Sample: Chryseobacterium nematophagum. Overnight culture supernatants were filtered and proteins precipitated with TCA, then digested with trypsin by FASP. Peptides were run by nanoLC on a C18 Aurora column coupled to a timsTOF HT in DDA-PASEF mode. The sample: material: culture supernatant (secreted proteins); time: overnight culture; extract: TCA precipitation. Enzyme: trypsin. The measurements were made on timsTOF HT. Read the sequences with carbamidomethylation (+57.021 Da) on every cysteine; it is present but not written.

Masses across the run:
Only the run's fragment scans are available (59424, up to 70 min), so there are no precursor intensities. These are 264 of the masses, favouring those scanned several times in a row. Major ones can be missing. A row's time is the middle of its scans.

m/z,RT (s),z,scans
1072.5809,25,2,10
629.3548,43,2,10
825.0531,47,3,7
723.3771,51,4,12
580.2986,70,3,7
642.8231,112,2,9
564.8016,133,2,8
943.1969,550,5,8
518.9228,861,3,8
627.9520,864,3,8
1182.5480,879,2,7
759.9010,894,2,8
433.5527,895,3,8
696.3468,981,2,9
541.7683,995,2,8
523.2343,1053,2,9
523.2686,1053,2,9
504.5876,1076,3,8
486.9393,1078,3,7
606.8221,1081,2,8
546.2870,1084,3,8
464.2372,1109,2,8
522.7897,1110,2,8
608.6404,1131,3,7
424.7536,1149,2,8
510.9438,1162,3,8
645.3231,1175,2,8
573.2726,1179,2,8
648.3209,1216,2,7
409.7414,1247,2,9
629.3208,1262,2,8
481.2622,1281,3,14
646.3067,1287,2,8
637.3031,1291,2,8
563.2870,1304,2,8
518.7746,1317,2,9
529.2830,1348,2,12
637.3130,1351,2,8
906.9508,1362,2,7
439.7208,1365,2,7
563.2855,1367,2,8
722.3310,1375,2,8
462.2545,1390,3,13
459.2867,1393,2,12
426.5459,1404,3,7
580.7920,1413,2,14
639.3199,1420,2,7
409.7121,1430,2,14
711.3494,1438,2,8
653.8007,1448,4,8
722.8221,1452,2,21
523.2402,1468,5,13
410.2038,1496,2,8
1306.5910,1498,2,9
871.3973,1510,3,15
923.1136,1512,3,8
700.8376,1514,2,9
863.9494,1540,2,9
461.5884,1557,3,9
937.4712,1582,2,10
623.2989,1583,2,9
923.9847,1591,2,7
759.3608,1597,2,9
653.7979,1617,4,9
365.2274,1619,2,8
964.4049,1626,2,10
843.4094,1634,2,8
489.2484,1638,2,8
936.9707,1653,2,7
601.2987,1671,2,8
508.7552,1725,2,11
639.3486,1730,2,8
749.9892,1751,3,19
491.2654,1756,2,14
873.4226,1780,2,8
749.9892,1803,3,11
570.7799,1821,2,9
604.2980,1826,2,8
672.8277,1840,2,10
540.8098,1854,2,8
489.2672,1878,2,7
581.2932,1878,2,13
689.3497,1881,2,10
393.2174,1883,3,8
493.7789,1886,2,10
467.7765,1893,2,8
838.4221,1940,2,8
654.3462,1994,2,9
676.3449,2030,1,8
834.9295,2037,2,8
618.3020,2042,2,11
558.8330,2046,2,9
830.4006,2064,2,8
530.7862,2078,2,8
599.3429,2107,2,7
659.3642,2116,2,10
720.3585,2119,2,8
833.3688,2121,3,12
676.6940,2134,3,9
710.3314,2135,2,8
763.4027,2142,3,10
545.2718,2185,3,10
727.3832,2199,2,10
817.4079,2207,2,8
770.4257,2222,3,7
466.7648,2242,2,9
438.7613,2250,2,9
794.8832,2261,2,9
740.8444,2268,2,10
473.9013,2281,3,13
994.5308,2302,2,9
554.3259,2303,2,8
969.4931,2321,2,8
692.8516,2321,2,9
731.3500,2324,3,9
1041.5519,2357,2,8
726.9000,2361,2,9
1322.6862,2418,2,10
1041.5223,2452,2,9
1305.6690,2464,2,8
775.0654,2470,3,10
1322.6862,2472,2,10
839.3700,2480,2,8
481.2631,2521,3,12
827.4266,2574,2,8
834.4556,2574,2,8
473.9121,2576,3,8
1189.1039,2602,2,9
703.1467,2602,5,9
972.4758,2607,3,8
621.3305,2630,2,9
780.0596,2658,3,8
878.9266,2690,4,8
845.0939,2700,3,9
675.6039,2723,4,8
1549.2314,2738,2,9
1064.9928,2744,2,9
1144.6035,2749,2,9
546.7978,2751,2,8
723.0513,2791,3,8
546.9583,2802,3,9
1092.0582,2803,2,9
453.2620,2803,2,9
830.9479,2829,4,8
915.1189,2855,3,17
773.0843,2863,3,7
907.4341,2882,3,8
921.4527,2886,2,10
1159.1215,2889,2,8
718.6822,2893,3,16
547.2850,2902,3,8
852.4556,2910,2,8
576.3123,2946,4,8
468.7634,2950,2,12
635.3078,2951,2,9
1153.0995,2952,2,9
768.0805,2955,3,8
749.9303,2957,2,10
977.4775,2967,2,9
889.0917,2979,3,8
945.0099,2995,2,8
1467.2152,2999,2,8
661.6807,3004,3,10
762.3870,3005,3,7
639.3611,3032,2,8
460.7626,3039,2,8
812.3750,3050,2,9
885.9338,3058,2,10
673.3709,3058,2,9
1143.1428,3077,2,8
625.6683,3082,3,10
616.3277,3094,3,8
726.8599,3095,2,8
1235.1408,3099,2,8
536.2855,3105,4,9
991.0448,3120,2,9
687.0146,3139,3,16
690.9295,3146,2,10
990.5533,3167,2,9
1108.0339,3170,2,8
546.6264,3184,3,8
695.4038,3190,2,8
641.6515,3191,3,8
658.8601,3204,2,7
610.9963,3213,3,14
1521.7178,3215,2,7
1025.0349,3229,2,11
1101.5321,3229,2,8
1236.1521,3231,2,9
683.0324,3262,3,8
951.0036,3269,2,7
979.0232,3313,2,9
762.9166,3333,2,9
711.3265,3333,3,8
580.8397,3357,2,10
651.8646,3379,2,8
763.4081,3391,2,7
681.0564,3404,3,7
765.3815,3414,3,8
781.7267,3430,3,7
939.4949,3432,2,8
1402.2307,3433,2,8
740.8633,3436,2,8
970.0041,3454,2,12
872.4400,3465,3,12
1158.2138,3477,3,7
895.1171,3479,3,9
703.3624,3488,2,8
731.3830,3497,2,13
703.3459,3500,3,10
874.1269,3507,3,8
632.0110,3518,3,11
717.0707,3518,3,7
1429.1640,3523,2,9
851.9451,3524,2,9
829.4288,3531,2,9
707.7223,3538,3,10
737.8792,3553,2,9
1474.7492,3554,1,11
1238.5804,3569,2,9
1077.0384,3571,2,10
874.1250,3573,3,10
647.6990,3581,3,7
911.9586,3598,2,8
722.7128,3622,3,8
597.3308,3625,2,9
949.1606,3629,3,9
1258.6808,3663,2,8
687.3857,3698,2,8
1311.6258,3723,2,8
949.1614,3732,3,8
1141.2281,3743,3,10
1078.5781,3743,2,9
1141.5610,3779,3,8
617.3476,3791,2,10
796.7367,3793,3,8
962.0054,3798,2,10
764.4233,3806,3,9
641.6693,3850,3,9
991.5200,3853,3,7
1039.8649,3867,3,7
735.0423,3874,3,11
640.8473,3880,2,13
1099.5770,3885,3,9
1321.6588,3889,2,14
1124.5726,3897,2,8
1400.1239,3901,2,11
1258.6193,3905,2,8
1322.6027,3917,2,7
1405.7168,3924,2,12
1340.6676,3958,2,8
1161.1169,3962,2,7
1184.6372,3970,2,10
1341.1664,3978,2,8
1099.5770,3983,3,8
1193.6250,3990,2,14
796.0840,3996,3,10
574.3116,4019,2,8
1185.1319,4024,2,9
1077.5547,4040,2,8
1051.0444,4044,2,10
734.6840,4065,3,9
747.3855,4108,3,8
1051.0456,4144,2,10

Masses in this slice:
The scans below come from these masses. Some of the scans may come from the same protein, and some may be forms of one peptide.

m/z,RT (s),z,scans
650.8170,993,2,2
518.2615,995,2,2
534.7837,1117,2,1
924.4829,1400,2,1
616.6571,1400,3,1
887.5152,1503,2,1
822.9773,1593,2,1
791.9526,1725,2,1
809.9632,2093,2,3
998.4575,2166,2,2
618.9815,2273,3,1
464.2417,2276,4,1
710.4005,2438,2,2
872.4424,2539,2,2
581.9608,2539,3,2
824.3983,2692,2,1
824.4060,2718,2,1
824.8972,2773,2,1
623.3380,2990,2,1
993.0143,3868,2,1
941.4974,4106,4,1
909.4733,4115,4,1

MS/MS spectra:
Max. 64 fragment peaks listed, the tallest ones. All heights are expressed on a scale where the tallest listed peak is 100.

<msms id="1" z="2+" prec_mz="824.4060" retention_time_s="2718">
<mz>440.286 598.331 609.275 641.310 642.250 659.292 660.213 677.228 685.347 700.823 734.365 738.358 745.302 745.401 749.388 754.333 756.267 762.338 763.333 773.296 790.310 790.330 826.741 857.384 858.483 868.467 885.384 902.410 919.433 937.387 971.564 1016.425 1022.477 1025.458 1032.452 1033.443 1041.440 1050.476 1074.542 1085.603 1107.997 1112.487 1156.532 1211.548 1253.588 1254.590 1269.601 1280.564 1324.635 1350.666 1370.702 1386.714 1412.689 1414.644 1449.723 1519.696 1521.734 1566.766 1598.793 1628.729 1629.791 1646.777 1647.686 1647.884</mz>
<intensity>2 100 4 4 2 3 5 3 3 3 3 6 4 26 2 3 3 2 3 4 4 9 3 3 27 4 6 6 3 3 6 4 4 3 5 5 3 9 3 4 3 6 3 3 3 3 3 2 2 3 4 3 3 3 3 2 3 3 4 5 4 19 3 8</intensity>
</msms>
Ion assignments: y5 (598.331), y6 +F (745.401), y7 +L (858.483), y8 +I (971.564), y9 +N (1085.603), b6 (677.228), b7 +I (790.330), b9 +LF (1050.476), y12-NH3 (1370.702), y12-H2O²⁺ (685.347), b6-NH3 (660.213), b7-NH3 (773.296), b8-H2O (885.384), b9-H2O (1032.452), b9-NH3 (1033.443), a9 (1022.477)
Candidate: MEMNGNILFPPTQR - 90%

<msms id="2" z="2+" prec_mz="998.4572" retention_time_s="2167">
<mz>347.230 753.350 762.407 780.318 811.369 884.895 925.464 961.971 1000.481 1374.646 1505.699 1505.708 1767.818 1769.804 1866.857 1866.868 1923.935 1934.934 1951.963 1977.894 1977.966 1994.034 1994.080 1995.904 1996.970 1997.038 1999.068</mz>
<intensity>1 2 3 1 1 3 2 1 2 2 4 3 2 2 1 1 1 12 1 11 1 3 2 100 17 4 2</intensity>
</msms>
Ion assignments: y3 +ISK (347.230), y7 (762.407), y8 +Y (925.464), y12 (1374.646), y13 +M (1505.699), y13²⁺ (753.350), y15 +FD (1767.818), y16 +V (1866.857), b7 (780.318), prec (1995.904)
Candidate: EVFDMGTYQYDKGDISK - 90%

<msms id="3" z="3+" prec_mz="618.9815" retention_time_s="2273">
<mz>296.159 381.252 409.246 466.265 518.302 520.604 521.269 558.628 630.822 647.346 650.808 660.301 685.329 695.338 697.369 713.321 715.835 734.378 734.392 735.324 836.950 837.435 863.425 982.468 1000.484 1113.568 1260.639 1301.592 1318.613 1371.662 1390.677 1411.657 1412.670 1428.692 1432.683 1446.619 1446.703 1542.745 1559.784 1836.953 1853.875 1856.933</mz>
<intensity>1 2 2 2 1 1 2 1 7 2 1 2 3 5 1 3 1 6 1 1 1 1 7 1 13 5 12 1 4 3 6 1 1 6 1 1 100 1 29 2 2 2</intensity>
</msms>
Ion assignments: y4 (518.302), y5 +E (647.346), y6 +S (734.378), y7 +E (863.425), y8 +H (1000.484), y9 +L (1113.568), y10 +F (1260.639), y10²⁺ (630.822), y11²⁺ +E (695.338), y12 +G (1446.703), y13 +L (1559.784), y13³⁺ (520.604), b3 +[Gln->pyro-Glu]-QAL (296.159), b4 +L (409.246), b5 +G (466.265), y8-H2O (982.468), y11-H2O (1371.662), y12-H2O (1428.692), y13-NH3 (1542.745), a4 (381.252)
Candidate: [Gln->pyro-Glu]-QALLGEFLHESENTRK - 99%

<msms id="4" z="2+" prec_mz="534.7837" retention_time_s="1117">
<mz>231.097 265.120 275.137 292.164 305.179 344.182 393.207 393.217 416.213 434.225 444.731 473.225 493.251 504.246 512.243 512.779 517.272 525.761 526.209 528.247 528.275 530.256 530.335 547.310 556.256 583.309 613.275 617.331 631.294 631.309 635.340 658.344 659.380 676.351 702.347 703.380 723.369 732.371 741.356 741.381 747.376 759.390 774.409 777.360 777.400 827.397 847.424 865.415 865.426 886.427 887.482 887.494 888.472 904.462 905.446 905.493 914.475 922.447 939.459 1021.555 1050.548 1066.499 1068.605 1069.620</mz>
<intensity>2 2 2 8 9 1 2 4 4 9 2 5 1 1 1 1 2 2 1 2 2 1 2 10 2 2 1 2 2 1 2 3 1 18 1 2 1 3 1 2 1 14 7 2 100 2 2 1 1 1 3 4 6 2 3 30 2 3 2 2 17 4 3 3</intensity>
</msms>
Ion assignments: y3 +TGK (305.179), y4 +E (434.225), y5 +L (547.310), y6 +E (676.351), y7 +T (777.400), y8 +K (905.493), b2 +YK (292.164), b3 +T (393.217), b5 +EL (635.340), b7 +ET (865.426), b8 +G (922.447), y4-H2O (416.213), y6-H2O (658.344), y7-H2O (759.390), y8-H2O (887.482), y8-NH3 (888.472), y8-NH3²⁺ (444.731), b2-NH3 (275.137), b4-H2O (504.246), b5-H2O (617.331), b7-H2O (847.424), int(TE) (231.097), int(TEL) (344.182), int(TELE) (473.225)
Candidate: YKTELETGK - 99%

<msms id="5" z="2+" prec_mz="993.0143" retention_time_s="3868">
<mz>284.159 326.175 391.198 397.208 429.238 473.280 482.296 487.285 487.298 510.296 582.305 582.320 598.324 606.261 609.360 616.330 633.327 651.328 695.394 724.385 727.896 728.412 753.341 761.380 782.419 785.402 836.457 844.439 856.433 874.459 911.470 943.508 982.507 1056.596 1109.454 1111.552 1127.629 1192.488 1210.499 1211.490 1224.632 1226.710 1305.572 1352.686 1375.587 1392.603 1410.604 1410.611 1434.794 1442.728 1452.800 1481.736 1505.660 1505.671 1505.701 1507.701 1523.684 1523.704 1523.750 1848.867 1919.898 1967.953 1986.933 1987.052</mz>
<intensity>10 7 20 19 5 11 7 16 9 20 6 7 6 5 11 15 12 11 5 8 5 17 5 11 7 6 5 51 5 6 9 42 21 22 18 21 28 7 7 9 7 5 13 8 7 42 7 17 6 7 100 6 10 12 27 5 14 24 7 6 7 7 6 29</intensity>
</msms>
Ion assignments: y4 (582.305), y5 +I (695.394), y6 +S (782.419), y7 +E (911.470), y8 +A (982.507), y9 +E (1111.552), y10 +L (1224.632), y11 +Q (1352.686), y12 +E (1481.736), b3 +LNY (391.198), b5 +LE (633.327), b6 +Q (761.380), b7 +L (874.459)
Candidate: LNYLEQLEAESIYIMR - 99%

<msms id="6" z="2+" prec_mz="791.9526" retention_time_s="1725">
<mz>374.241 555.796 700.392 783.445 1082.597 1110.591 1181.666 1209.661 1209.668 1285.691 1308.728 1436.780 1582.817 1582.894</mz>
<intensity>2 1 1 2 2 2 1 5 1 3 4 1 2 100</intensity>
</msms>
Ion assignments: y3 +VQK (374.241), y12 (1285.691), b11 (1110.591), b11²⁺ (555.796), b12 +V (1209.661), b13 +V (1308.728), b14 +Q (1436.780), a11 (1082.597), a12 (1181.666), prec-NH3²⁺ (783.445), prec (1582.894)
Candidate: LAIPSRGDNSVVVQK - 90%

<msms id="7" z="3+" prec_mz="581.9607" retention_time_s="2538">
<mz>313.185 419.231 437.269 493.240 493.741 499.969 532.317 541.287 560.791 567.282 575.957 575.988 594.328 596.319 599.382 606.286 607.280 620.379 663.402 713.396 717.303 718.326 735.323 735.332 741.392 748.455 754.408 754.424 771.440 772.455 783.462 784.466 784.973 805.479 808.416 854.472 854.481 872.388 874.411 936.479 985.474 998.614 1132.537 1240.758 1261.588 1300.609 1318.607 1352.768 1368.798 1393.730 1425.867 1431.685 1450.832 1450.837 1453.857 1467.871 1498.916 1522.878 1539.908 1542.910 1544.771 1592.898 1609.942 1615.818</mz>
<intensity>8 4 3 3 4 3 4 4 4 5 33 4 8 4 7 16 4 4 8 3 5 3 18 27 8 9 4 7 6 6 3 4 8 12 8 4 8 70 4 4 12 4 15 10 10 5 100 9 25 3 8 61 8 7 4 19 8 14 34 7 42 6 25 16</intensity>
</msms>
Ion assignments: y5 (606.286), y6 +E (735.323), y7 +H (872.388), y8 +L (985.474), y8²⁺ (493.240), y9 +F (1132.537), y10 +E (1261.588), y11 +G (1318.607), y12 +L (1431.685), y13 +L (1544.771), y14 +A (1615.818), y14²⁺ (808.416), b3 +QAL (313.185), y11-H2O (1300.609), b6-H2O (594.328), b7-H2O (741.392), b8-H2O (854.481), b10-H2O²⁺ (560.791), prec-H2O³⁺ (575.957), y8²⁺ isotope (493.741)
Candidate: QALLGEFLHESENTR - 99%

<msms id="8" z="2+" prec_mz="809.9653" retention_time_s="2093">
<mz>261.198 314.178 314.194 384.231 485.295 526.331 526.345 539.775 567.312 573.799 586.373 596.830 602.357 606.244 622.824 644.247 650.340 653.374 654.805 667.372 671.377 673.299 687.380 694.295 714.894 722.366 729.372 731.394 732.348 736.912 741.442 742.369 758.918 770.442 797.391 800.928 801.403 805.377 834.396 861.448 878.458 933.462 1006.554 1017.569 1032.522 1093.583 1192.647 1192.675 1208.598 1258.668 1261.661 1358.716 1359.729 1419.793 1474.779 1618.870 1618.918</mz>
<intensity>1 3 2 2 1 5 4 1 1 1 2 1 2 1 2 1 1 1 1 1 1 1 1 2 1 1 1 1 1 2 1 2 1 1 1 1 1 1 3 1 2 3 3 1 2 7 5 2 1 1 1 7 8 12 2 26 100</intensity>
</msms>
Ion assignments: y5 (602.357), y6 +E (731.394), y7 +F (878.458), y8 +K (1006.554), y9 +S (1093.583), y10 +V (1192.647), y10²⁺ (596.830), y11²⁺ +I (653.374), y12 +N (1419.793), b3 +AKN (314.178), b5 +IV (526.331), b9 (1017.569), b12 +ENV (1359.729), b13²⁺ +L (736.912), y7-NH3 (861.448), prec (1618.918)
Candidate: AKNIVSKFEENVLK - 99%

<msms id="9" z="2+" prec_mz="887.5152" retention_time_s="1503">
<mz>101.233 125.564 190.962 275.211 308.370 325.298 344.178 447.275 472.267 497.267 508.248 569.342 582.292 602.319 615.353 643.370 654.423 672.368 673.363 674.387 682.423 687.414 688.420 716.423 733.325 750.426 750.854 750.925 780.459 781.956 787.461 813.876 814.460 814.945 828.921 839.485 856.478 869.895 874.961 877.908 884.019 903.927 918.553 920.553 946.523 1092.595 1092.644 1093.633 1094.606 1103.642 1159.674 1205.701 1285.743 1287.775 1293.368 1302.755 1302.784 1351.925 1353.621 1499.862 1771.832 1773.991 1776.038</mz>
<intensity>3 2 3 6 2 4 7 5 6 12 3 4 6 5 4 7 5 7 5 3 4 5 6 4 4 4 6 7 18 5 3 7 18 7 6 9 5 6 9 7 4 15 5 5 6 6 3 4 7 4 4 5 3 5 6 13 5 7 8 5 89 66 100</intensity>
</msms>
Ion assignments: y2 +KK (275.211), y5 +NPE (615.353), y6 +G (672.368), y8 +AL (856.478), y10 +HV (1092.595), y11 +I (1205.701), y12 +P (1302.755), y14²⁺ +Q[Deamidated]K (780.459), b3 +TIQ[Deamidated] (344.178), b6 +KPI (682.423), b8 +HV (918.553), b11 +ALG (1159.674), b14²⁺ +NPE (750.426), b15²⁺ +K (814.460), y12-NH3 (1285.743), y12-NH3²⁺ (643.370), a6 (654.423), b14²⁺ isotope (750.925)
Candidate: TIQ[Deamidated]KPIHVALGNPEKK - 98%

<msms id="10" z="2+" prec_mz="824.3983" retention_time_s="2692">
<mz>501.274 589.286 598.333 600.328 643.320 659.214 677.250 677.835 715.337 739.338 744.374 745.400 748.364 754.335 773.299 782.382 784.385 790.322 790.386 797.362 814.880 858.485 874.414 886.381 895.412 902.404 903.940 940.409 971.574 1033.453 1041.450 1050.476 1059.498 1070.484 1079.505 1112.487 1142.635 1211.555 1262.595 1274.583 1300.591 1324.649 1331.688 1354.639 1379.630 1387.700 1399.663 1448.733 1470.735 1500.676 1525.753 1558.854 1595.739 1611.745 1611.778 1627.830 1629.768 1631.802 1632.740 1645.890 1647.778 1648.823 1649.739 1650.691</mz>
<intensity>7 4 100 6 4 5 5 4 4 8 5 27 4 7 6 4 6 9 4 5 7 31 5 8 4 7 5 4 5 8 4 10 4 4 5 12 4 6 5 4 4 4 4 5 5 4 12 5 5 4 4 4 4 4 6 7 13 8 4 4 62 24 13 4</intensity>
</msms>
The same precursor as scan 1 and at about the same time. Shared peaks include that scan's b7, b9, y5, y6, y7 and y8.
Ion assignments: y4 (501.274), y5 +P (598.333), y6 +F (745.400), y7 +L (858.485), y8 +I (971.574), y10 +GN (1142.635), y12 +MN (1387.700), b7 (790.322), b9 +LF (1050.476), b7-NH3 (773.299), b8-NH3 (886.381), b9-NH3 (1033.453)
Candidate: MEMNGNILFPPTQR - 99%

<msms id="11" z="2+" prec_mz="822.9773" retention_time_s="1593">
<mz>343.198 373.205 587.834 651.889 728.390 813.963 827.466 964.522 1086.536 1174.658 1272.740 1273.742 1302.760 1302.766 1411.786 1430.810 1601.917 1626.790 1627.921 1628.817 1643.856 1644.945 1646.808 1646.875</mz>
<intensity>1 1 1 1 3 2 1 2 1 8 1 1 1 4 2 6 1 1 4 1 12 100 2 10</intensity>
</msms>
Ion assignments: y3 +PEK (373.205), y7 (728.390), y8 +V (827.466), y9 +H (964.522), y11 +PI (1174.658), y11²⁺ (587.834), y12 +K (1302.760), y12²⁺ (651.889), y13 +Q (1430.810), b3 +TIQ (343.198), b12 (1272.740), prec-H2O²⁺ (813.963), prec (1644.945), b12 isotope (1273.742)
Candidate: TIQKPIHVALGNPEK - 99%

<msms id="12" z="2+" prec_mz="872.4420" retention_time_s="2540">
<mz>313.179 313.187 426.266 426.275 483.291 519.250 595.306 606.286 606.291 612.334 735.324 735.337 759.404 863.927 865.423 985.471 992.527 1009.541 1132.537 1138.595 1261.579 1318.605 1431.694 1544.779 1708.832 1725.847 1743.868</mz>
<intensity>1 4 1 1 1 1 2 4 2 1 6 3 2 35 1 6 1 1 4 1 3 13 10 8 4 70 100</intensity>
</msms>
Same neutral mass as scan 7, in a different charge state and at about the same time. Shared peaks include that scan's y5, y6, y8, y9, y10, y11, y12 and y13.
Ion assignments: y4 (519.250), y5 +S (606.286), y6 +E (735.324), y8 +LH (985.471), y9 +F (1132.537), y10 +E (1261.579), y11 +G (1318.605), y12 +L (1431.694), y13 +L (1544.779), b3 +QAL (313.187), b4 +L (426.275), b5 +G (483.291), b6 +E (612.334), b7 +F (759.404), b9 +LH (1009.541), b10 +E (1138.595), b6-NH3 (595.306), b9-NH3 (992.527), prec-NH3²⁺ (863.927), prec (1743.868)
Candidate: QALLGEFLHESENTR - 99%

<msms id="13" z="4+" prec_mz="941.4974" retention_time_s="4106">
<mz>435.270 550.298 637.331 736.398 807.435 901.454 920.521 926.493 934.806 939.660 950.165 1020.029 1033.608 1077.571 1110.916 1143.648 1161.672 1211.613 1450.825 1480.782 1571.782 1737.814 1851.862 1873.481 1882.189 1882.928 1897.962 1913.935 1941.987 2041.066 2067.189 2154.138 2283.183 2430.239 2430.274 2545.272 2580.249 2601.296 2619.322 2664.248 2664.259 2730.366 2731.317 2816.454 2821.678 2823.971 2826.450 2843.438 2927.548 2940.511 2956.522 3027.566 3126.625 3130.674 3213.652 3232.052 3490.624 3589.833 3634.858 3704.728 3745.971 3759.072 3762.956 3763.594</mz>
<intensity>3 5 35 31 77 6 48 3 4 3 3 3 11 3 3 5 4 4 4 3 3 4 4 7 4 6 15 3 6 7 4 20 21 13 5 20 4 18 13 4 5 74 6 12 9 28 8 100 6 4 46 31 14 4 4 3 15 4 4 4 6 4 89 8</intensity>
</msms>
Ion assignments: y3 +FIR (435.270), y4 +D (550.298), y5 +S (637.331), y6 +V (736.398), y7 +A (807.435), y8 +I (920.521), y9 +L (1033.608), y10 +Q (1161.672), y13 +FDG (1480.782), y25 (2940.511), y31 (3634.858), b16 (1941.987), b17 +V (2041.066), b18 +I (2154.138), b18²⁺ (1077.571), b19 +E (2283.183), b20 +F (2430.239), b21 +D (2545.272), b23 +GQ (2730.366), b24 +L (2843.438), b25 +I (2956.522), b26 +A (3027.566), b27 +V (3126.625), b28 +S (3213.652), y10-H2O (1143.648), prec (3762.956)
Candidate: KENIQLPSIYFAHDREVIEFDGQLIAVSDFIR - 99%

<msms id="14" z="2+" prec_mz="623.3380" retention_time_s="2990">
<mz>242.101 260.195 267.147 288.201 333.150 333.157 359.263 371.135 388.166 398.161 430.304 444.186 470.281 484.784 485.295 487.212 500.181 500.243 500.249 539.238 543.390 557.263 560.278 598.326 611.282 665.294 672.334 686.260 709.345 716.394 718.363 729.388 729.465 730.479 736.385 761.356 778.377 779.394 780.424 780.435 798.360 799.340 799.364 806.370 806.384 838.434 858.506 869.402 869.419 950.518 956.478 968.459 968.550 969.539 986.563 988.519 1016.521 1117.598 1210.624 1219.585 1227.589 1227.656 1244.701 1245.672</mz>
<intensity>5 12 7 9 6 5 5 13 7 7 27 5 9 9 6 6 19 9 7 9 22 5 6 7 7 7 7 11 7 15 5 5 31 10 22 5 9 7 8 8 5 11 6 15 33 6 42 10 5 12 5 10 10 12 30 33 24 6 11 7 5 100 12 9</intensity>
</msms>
Ion assignments: y2 +LK (260.195), y3 +V (359.263), y4 +A (430.304), y5 +L (543.390), y6 +W (729.465), y7 +E (858.506), y8 +Q (986.563), y9 +M (1117.598), b3 +QMQ (388.166), y8-H2O (968.550), y8-NH3 (969.539), y8-H2O²⁺ (484.784), b3-NH3 (371.135), b4-NH3 (500.181), b5-NH3 (686.260), b6-H2O (798.360), b6-NH3 (799.340), b7-H2O (869.402), b8-H2O (968.459), int(QEW) (444.186), int(EWLA) (500.249)
Candidate: QMQEWLAVLK - 99%

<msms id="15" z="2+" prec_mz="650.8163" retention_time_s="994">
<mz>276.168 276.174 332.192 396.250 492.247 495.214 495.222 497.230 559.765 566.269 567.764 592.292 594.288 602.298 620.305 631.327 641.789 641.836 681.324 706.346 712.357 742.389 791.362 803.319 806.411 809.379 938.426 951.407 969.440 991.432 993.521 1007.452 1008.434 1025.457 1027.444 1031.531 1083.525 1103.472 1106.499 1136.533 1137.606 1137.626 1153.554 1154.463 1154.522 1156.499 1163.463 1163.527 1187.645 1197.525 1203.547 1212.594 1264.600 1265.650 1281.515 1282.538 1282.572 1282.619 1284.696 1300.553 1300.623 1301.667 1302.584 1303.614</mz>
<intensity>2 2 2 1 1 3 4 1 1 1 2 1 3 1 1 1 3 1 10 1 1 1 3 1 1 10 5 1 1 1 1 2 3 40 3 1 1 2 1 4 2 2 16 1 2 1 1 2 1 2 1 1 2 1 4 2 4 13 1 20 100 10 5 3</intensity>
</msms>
Ion assignments: -
Candidate: not identified

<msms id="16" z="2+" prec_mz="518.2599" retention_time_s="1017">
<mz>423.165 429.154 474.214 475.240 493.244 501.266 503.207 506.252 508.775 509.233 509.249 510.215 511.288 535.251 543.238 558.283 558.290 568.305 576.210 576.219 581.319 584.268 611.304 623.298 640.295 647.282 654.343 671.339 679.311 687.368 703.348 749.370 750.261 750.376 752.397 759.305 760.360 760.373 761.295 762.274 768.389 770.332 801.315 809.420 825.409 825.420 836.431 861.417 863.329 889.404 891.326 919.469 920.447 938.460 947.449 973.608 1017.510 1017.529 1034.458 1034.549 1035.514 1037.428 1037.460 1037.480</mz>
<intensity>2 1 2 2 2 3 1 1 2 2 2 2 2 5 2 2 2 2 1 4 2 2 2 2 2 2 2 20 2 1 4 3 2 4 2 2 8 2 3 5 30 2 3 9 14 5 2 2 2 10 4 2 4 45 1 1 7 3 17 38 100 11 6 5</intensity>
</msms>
Ion assignments: -
Candidate: no peptide assigned

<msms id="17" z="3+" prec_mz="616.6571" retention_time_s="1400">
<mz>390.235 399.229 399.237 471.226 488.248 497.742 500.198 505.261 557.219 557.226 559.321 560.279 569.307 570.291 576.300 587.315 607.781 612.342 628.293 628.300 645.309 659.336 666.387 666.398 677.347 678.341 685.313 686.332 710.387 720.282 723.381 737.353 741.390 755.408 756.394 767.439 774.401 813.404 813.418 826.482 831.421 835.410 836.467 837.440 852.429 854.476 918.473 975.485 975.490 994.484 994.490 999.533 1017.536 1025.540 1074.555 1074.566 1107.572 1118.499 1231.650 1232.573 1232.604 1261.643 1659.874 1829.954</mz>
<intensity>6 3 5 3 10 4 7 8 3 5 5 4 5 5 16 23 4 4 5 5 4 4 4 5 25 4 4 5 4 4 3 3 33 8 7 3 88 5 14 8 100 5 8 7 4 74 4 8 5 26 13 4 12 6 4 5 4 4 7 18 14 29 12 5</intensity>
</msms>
Ion assignments: y3 +DKK (390.235), y4 +D (505.261), y5 +A (576.300), y6 +T (677.347), y7 +P (774.401), y8 +G (831.421), y9 +Y (994.484), y9²⁺ (497.742), y10 +L (1107.572), y12 +PG (1261.643), y16 (1659.874), b5 (488.248), b6 +V (587.315), b8 +PG (741.390), b9 +L (854.476), b10 +Y (1017.536), b11 +G (1074.555), y6-H2O (659.336), y7-H2O (756.394), y8-H2O (813.404), b6-H2O (569.307), b6-NH3 (570.291), b8-H2O (723.381), b9-H2O (836.467), b9-NH3 (837.440), b10-H2O (999.533), a6 (559.321), a9 (826.482), int(GNKV) (399.237), int(PTADD) (500.198), int(PTADDK) (628.293)
Candidate: STGNKVPGLYGPTADDKK - 99%

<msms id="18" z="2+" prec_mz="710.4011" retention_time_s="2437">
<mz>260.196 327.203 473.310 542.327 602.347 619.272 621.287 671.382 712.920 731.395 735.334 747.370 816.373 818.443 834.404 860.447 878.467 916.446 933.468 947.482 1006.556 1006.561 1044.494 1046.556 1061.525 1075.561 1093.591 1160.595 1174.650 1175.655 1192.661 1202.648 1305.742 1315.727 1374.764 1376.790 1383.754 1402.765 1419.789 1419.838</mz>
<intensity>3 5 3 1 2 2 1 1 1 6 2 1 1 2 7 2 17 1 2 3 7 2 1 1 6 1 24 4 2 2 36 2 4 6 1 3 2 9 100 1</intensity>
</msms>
Relative to scan 8, the neutral mass is about 199.13 Da lighter. Recurring here: that scan's y5, y6, y7, y8, y9 and y10. Shifted by that mass: that scan's b5 to 327.203 (b3 here), b9 to 818.443 (b7 here), b12 to 1160.595 (b10 here).
Ion assignments: y2 +LK (260.196), y4 +NV (473.310), y5 +E (602.347), y6 +E (731.395), y7 +F (878.467), y8 +K (1006.556), y9 +S (1093.591), y10 +V (1192.661), y11 +I (1305.742), b3 +NIV (327.203), b5 +SK (542.327), b7 +FE (818.443), b8 +E (947.482), b9 +N (1061.525), b10 +V (1160.595), y7-H2O (860.447), y10-H2O (1174.650), b6-H2O (671.382), b9-NH3 (1044.494), prec (1419.789), y10-H2O isotope (1175.655)
Candidate: NIVSKFEENVLK - 99%

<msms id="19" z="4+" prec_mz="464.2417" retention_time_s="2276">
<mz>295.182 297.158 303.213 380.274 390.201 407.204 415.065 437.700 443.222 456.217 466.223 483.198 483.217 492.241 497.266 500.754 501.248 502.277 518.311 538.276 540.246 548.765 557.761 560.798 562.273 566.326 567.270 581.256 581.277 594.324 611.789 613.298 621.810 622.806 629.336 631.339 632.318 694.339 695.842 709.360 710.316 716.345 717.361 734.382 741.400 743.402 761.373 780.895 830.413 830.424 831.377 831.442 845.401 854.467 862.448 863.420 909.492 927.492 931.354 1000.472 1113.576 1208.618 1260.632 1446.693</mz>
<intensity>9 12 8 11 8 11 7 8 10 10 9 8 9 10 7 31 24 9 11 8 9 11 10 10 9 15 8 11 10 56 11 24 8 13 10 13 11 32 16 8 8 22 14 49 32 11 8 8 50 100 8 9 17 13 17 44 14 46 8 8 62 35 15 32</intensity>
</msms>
Ion assignments: y2 +RK (303.213), y4 +NT (518.311), y6 +SE (734.382), y7 +E (863.420), y8 +H (1000.472), y8²⁺ (500.754), y9 +L (1113.576), y10 +F (1260.632), b6 (594.324), b7 +F (741.400), b8 +L (854.467), b10²⁺ +HE (560.798), y5-H2O (629.336), y6-NH3 (717.361), y7-H2O (845.401), y9-NH3²⁺ (548.765), y10-H2O²⁺ (621.810), b3-H2O (295.182), a6 (566.326)
Candidate: QALLGE[Dehydrated]FLHESENTRK - 25%

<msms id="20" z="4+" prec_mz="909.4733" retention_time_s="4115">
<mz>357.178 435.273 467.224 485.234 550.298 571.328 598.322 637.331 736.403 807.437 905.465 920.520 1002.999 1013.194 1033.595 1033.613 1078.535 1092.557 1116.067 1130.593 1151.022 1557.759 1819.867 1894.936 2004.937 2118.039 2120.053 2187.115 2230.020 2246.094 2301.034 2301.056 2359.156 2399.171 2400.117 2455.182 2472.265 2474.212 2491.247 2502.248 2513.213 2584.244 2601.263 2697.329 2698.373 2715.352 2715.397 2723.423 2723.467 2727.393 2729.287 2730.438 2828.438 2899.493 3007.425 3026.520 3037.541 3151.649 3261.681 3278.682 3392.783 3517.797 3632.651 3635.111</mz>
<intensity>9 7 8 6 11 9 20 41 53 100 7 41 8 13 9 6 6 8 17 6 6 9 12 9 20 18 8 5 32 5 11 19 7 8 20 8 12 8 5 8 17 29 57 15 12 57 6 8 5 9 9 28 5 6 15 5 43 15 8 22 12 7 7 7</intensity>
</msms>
Against scan 13, this peptide measures about 128.10 Da lighter. The peaks in common include scan 13's y3, y4, y5, y6, y7, y8 and y9. Shifted by that mass: scan 13's b24 to 2715.352 (b23 here), b25 to 2828.438 (b24 here), b26 to 2899.493 (b25 here).
Ion assignments: y3 +FIR (435.273), y4 +D (550.298), y5 +S (637.331), y6 +V (736.403), y7 +A (807.437), y8 +I (920.520), y9 +L (1033.613), y26 (3037.541), y26³⁺ (1013.194), y28 +QL (3278.682), b3 +ENI (357.178), b4 +Q (485.234), b5 +L (598.322), b21 (2474.212), b23 +QL (2715.352), b24 +I (2828.438), b25 +A (2899.493), y28-NH3 (3261.681), b4-H2O (467.224), b16-H2O (1894.936), b20-H2O (2399.171), b20-NH3 (2400.117), b22-H2O (2584.244), b23-H2O (2697.329)
Candidate: ENIQLPSIYFAHDREVIEFDGQLIAVSDFIR - 90%

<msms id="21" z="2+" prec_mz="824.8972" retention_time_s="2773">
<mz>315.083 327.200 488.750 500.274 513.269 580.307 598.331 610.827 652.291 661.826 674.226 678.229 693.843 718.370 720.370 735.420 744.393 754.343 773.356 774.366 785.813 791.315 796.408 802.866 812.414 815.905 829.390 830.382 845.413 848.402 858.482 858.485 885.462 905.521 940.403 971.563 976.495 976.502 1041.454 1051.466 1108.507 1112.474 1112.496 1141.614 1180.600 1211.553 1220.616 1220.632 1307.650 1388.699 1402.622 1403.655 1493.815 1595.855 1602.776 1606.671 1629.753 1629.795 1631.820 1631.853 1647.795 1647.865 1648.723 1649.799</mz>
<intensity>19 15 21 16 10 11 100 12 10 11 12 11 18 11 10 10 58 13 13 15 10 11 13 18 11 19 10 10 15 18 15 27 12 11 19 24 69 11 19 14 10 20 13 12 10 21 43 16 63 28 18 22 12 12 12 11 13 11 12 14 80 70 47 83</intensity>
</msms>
Ion assignments: y5 (598.331), y7 +LF (858.482), y8 +I (971.563), y12 (1388.699), b6 (678.229), b7 +I (791.315), b9 +LF (1051.466), prec-H2O²⁺ (815.905)
Candidate: MEMN[Deamidated]GNILFPPTQR - 35% or MEMNGN[Deamidated]ILFPPTQR - 10%
Same sequence; the site is what is uncertain.

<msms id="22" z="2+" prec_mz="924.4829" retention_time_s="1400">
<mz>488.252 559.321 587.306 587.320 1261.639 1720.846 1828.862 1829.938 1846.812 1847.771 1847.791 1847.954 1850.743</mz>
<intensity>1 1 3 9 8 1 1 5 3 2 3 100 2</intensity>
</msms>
Same neutral mass as scan 17, at another charge and at about the same time. The peaks in common include scan 17's b5, b6 and y12.
Ion assignments: y12 (1261.639), b5 (488.252), b6 +V (587.320), a6 (559.321), prec (1847.954)
Candidate: STGNKVPGLYGPTADDKK - 60%

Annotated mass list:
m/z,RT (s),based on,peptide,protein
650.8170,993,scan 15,unknown,-
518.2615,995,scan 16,unknown,-
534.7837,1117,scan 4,YKTELETGK,DUF6759 domain-containing protein (A0A3M7L626)
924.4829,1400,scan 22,STGNKVPGLYGPTADDKK (uncertain),"Damage-inducible protein DinB (A0A3M7LDP9), if the peptide is right"
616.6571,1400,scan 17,STGNKVPGLYGPTADDKK,Damage-inducible protein DinB (A0A3M7LDP9)
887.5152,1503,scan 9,TIQ[Deamidated]KPIHVALGNPEKK,DUF6759 domain-containing protein (A0A3M7L626)
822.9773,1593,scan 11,TIQKPIHVALGNPEK,DUF6759 domain-containing protein (A0A3M7L626)
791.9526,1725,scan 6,LAIPSRGDNSVVVQK,DUF6759 domain-containing protein (A0A3M7L626)
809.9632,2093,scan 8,AKNIVSKFEENVLK,Damage-inducible protein DinB (A0A3M7LDP9)
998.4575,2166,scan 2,EVFDMGTYQYDKGDISK,Damage-inducible protein DinB (A0A3M7LDP9)
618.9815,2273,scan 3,[Gln->pyro-Glu]-QALLGEFLHESENTRK,Damage-inducible protein DinB (A0A3M7LDP9)
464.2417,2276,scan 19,QALLGE[Dehydrated]FLHESENTRK (only a guess),"Damage-inducible protein DinB (A0A3M7LDP9), if the peptide is right"
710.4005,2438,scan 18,NIVSKFEENVLK,Damage-inducible protein DinB (A0A3M7LDP9)
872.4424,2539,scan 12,QALLGEFLHESENTR,Damage-inducible protein DinB (A0A3M7LDP9)
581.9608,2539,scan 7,QALLGEFLHESENTR,Damage-inducible protein DinB (A0A3M7LDP9)
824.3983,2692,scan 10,MEMNGNILFPPTQR,Damage-inducible protein DinB (A0A3M7LDP9)
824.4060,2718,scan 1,MEMNGNILFPPTQR,Damage-inducible protein DinB (A0A3M7LDP9)
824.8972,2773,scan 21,MEMN[Deamidated]GNILFPPTQR (only a guess),"Damage-inducible protein DinB (A0A3M7LDP9), if the peptide is right"
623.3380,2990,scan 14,QMQEWLAVLK,DUF6759 domain-containing protein (A0A3M7L626)
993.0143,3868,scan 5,LNYLEQLEAESIYIMR,cysD
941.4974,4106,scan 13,KENIQLPSIYFAHDREVIEFDGQLIAVSDFIR,cysD
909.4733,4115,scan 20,ENIQLPSIYFAHDREVIEFDGQLIAVSDFIR,cysD

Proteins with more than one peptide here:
- Scans 1, 2, 3, 7, 8, 10, 12, 17 and 18: 7 peptides of Damage-inducible protein DinB (D1632_11055, A0A3M7LDP9). These scans cover residues 4-19, 61-91, 110-123 and 148-165 of its 165 residues. Scans 19, 21 and 22 may belong here too.
- Scans 4, 6, 9, 11 and 14: 5 peptides of DUF6759 domain-containing protein (D1632_17920, A0A3M7L626). These scans cover residues 78-87, 111-119, 211-225 and 244-259 of its 259 residues.
- Scans 5, 13 and 20: 3 peptides of Sulfate adenylyltransferase subunit 2 (cysD, A0A3M7TI31). These scans cover residues 6-21 and 200-231 of its 302 residues.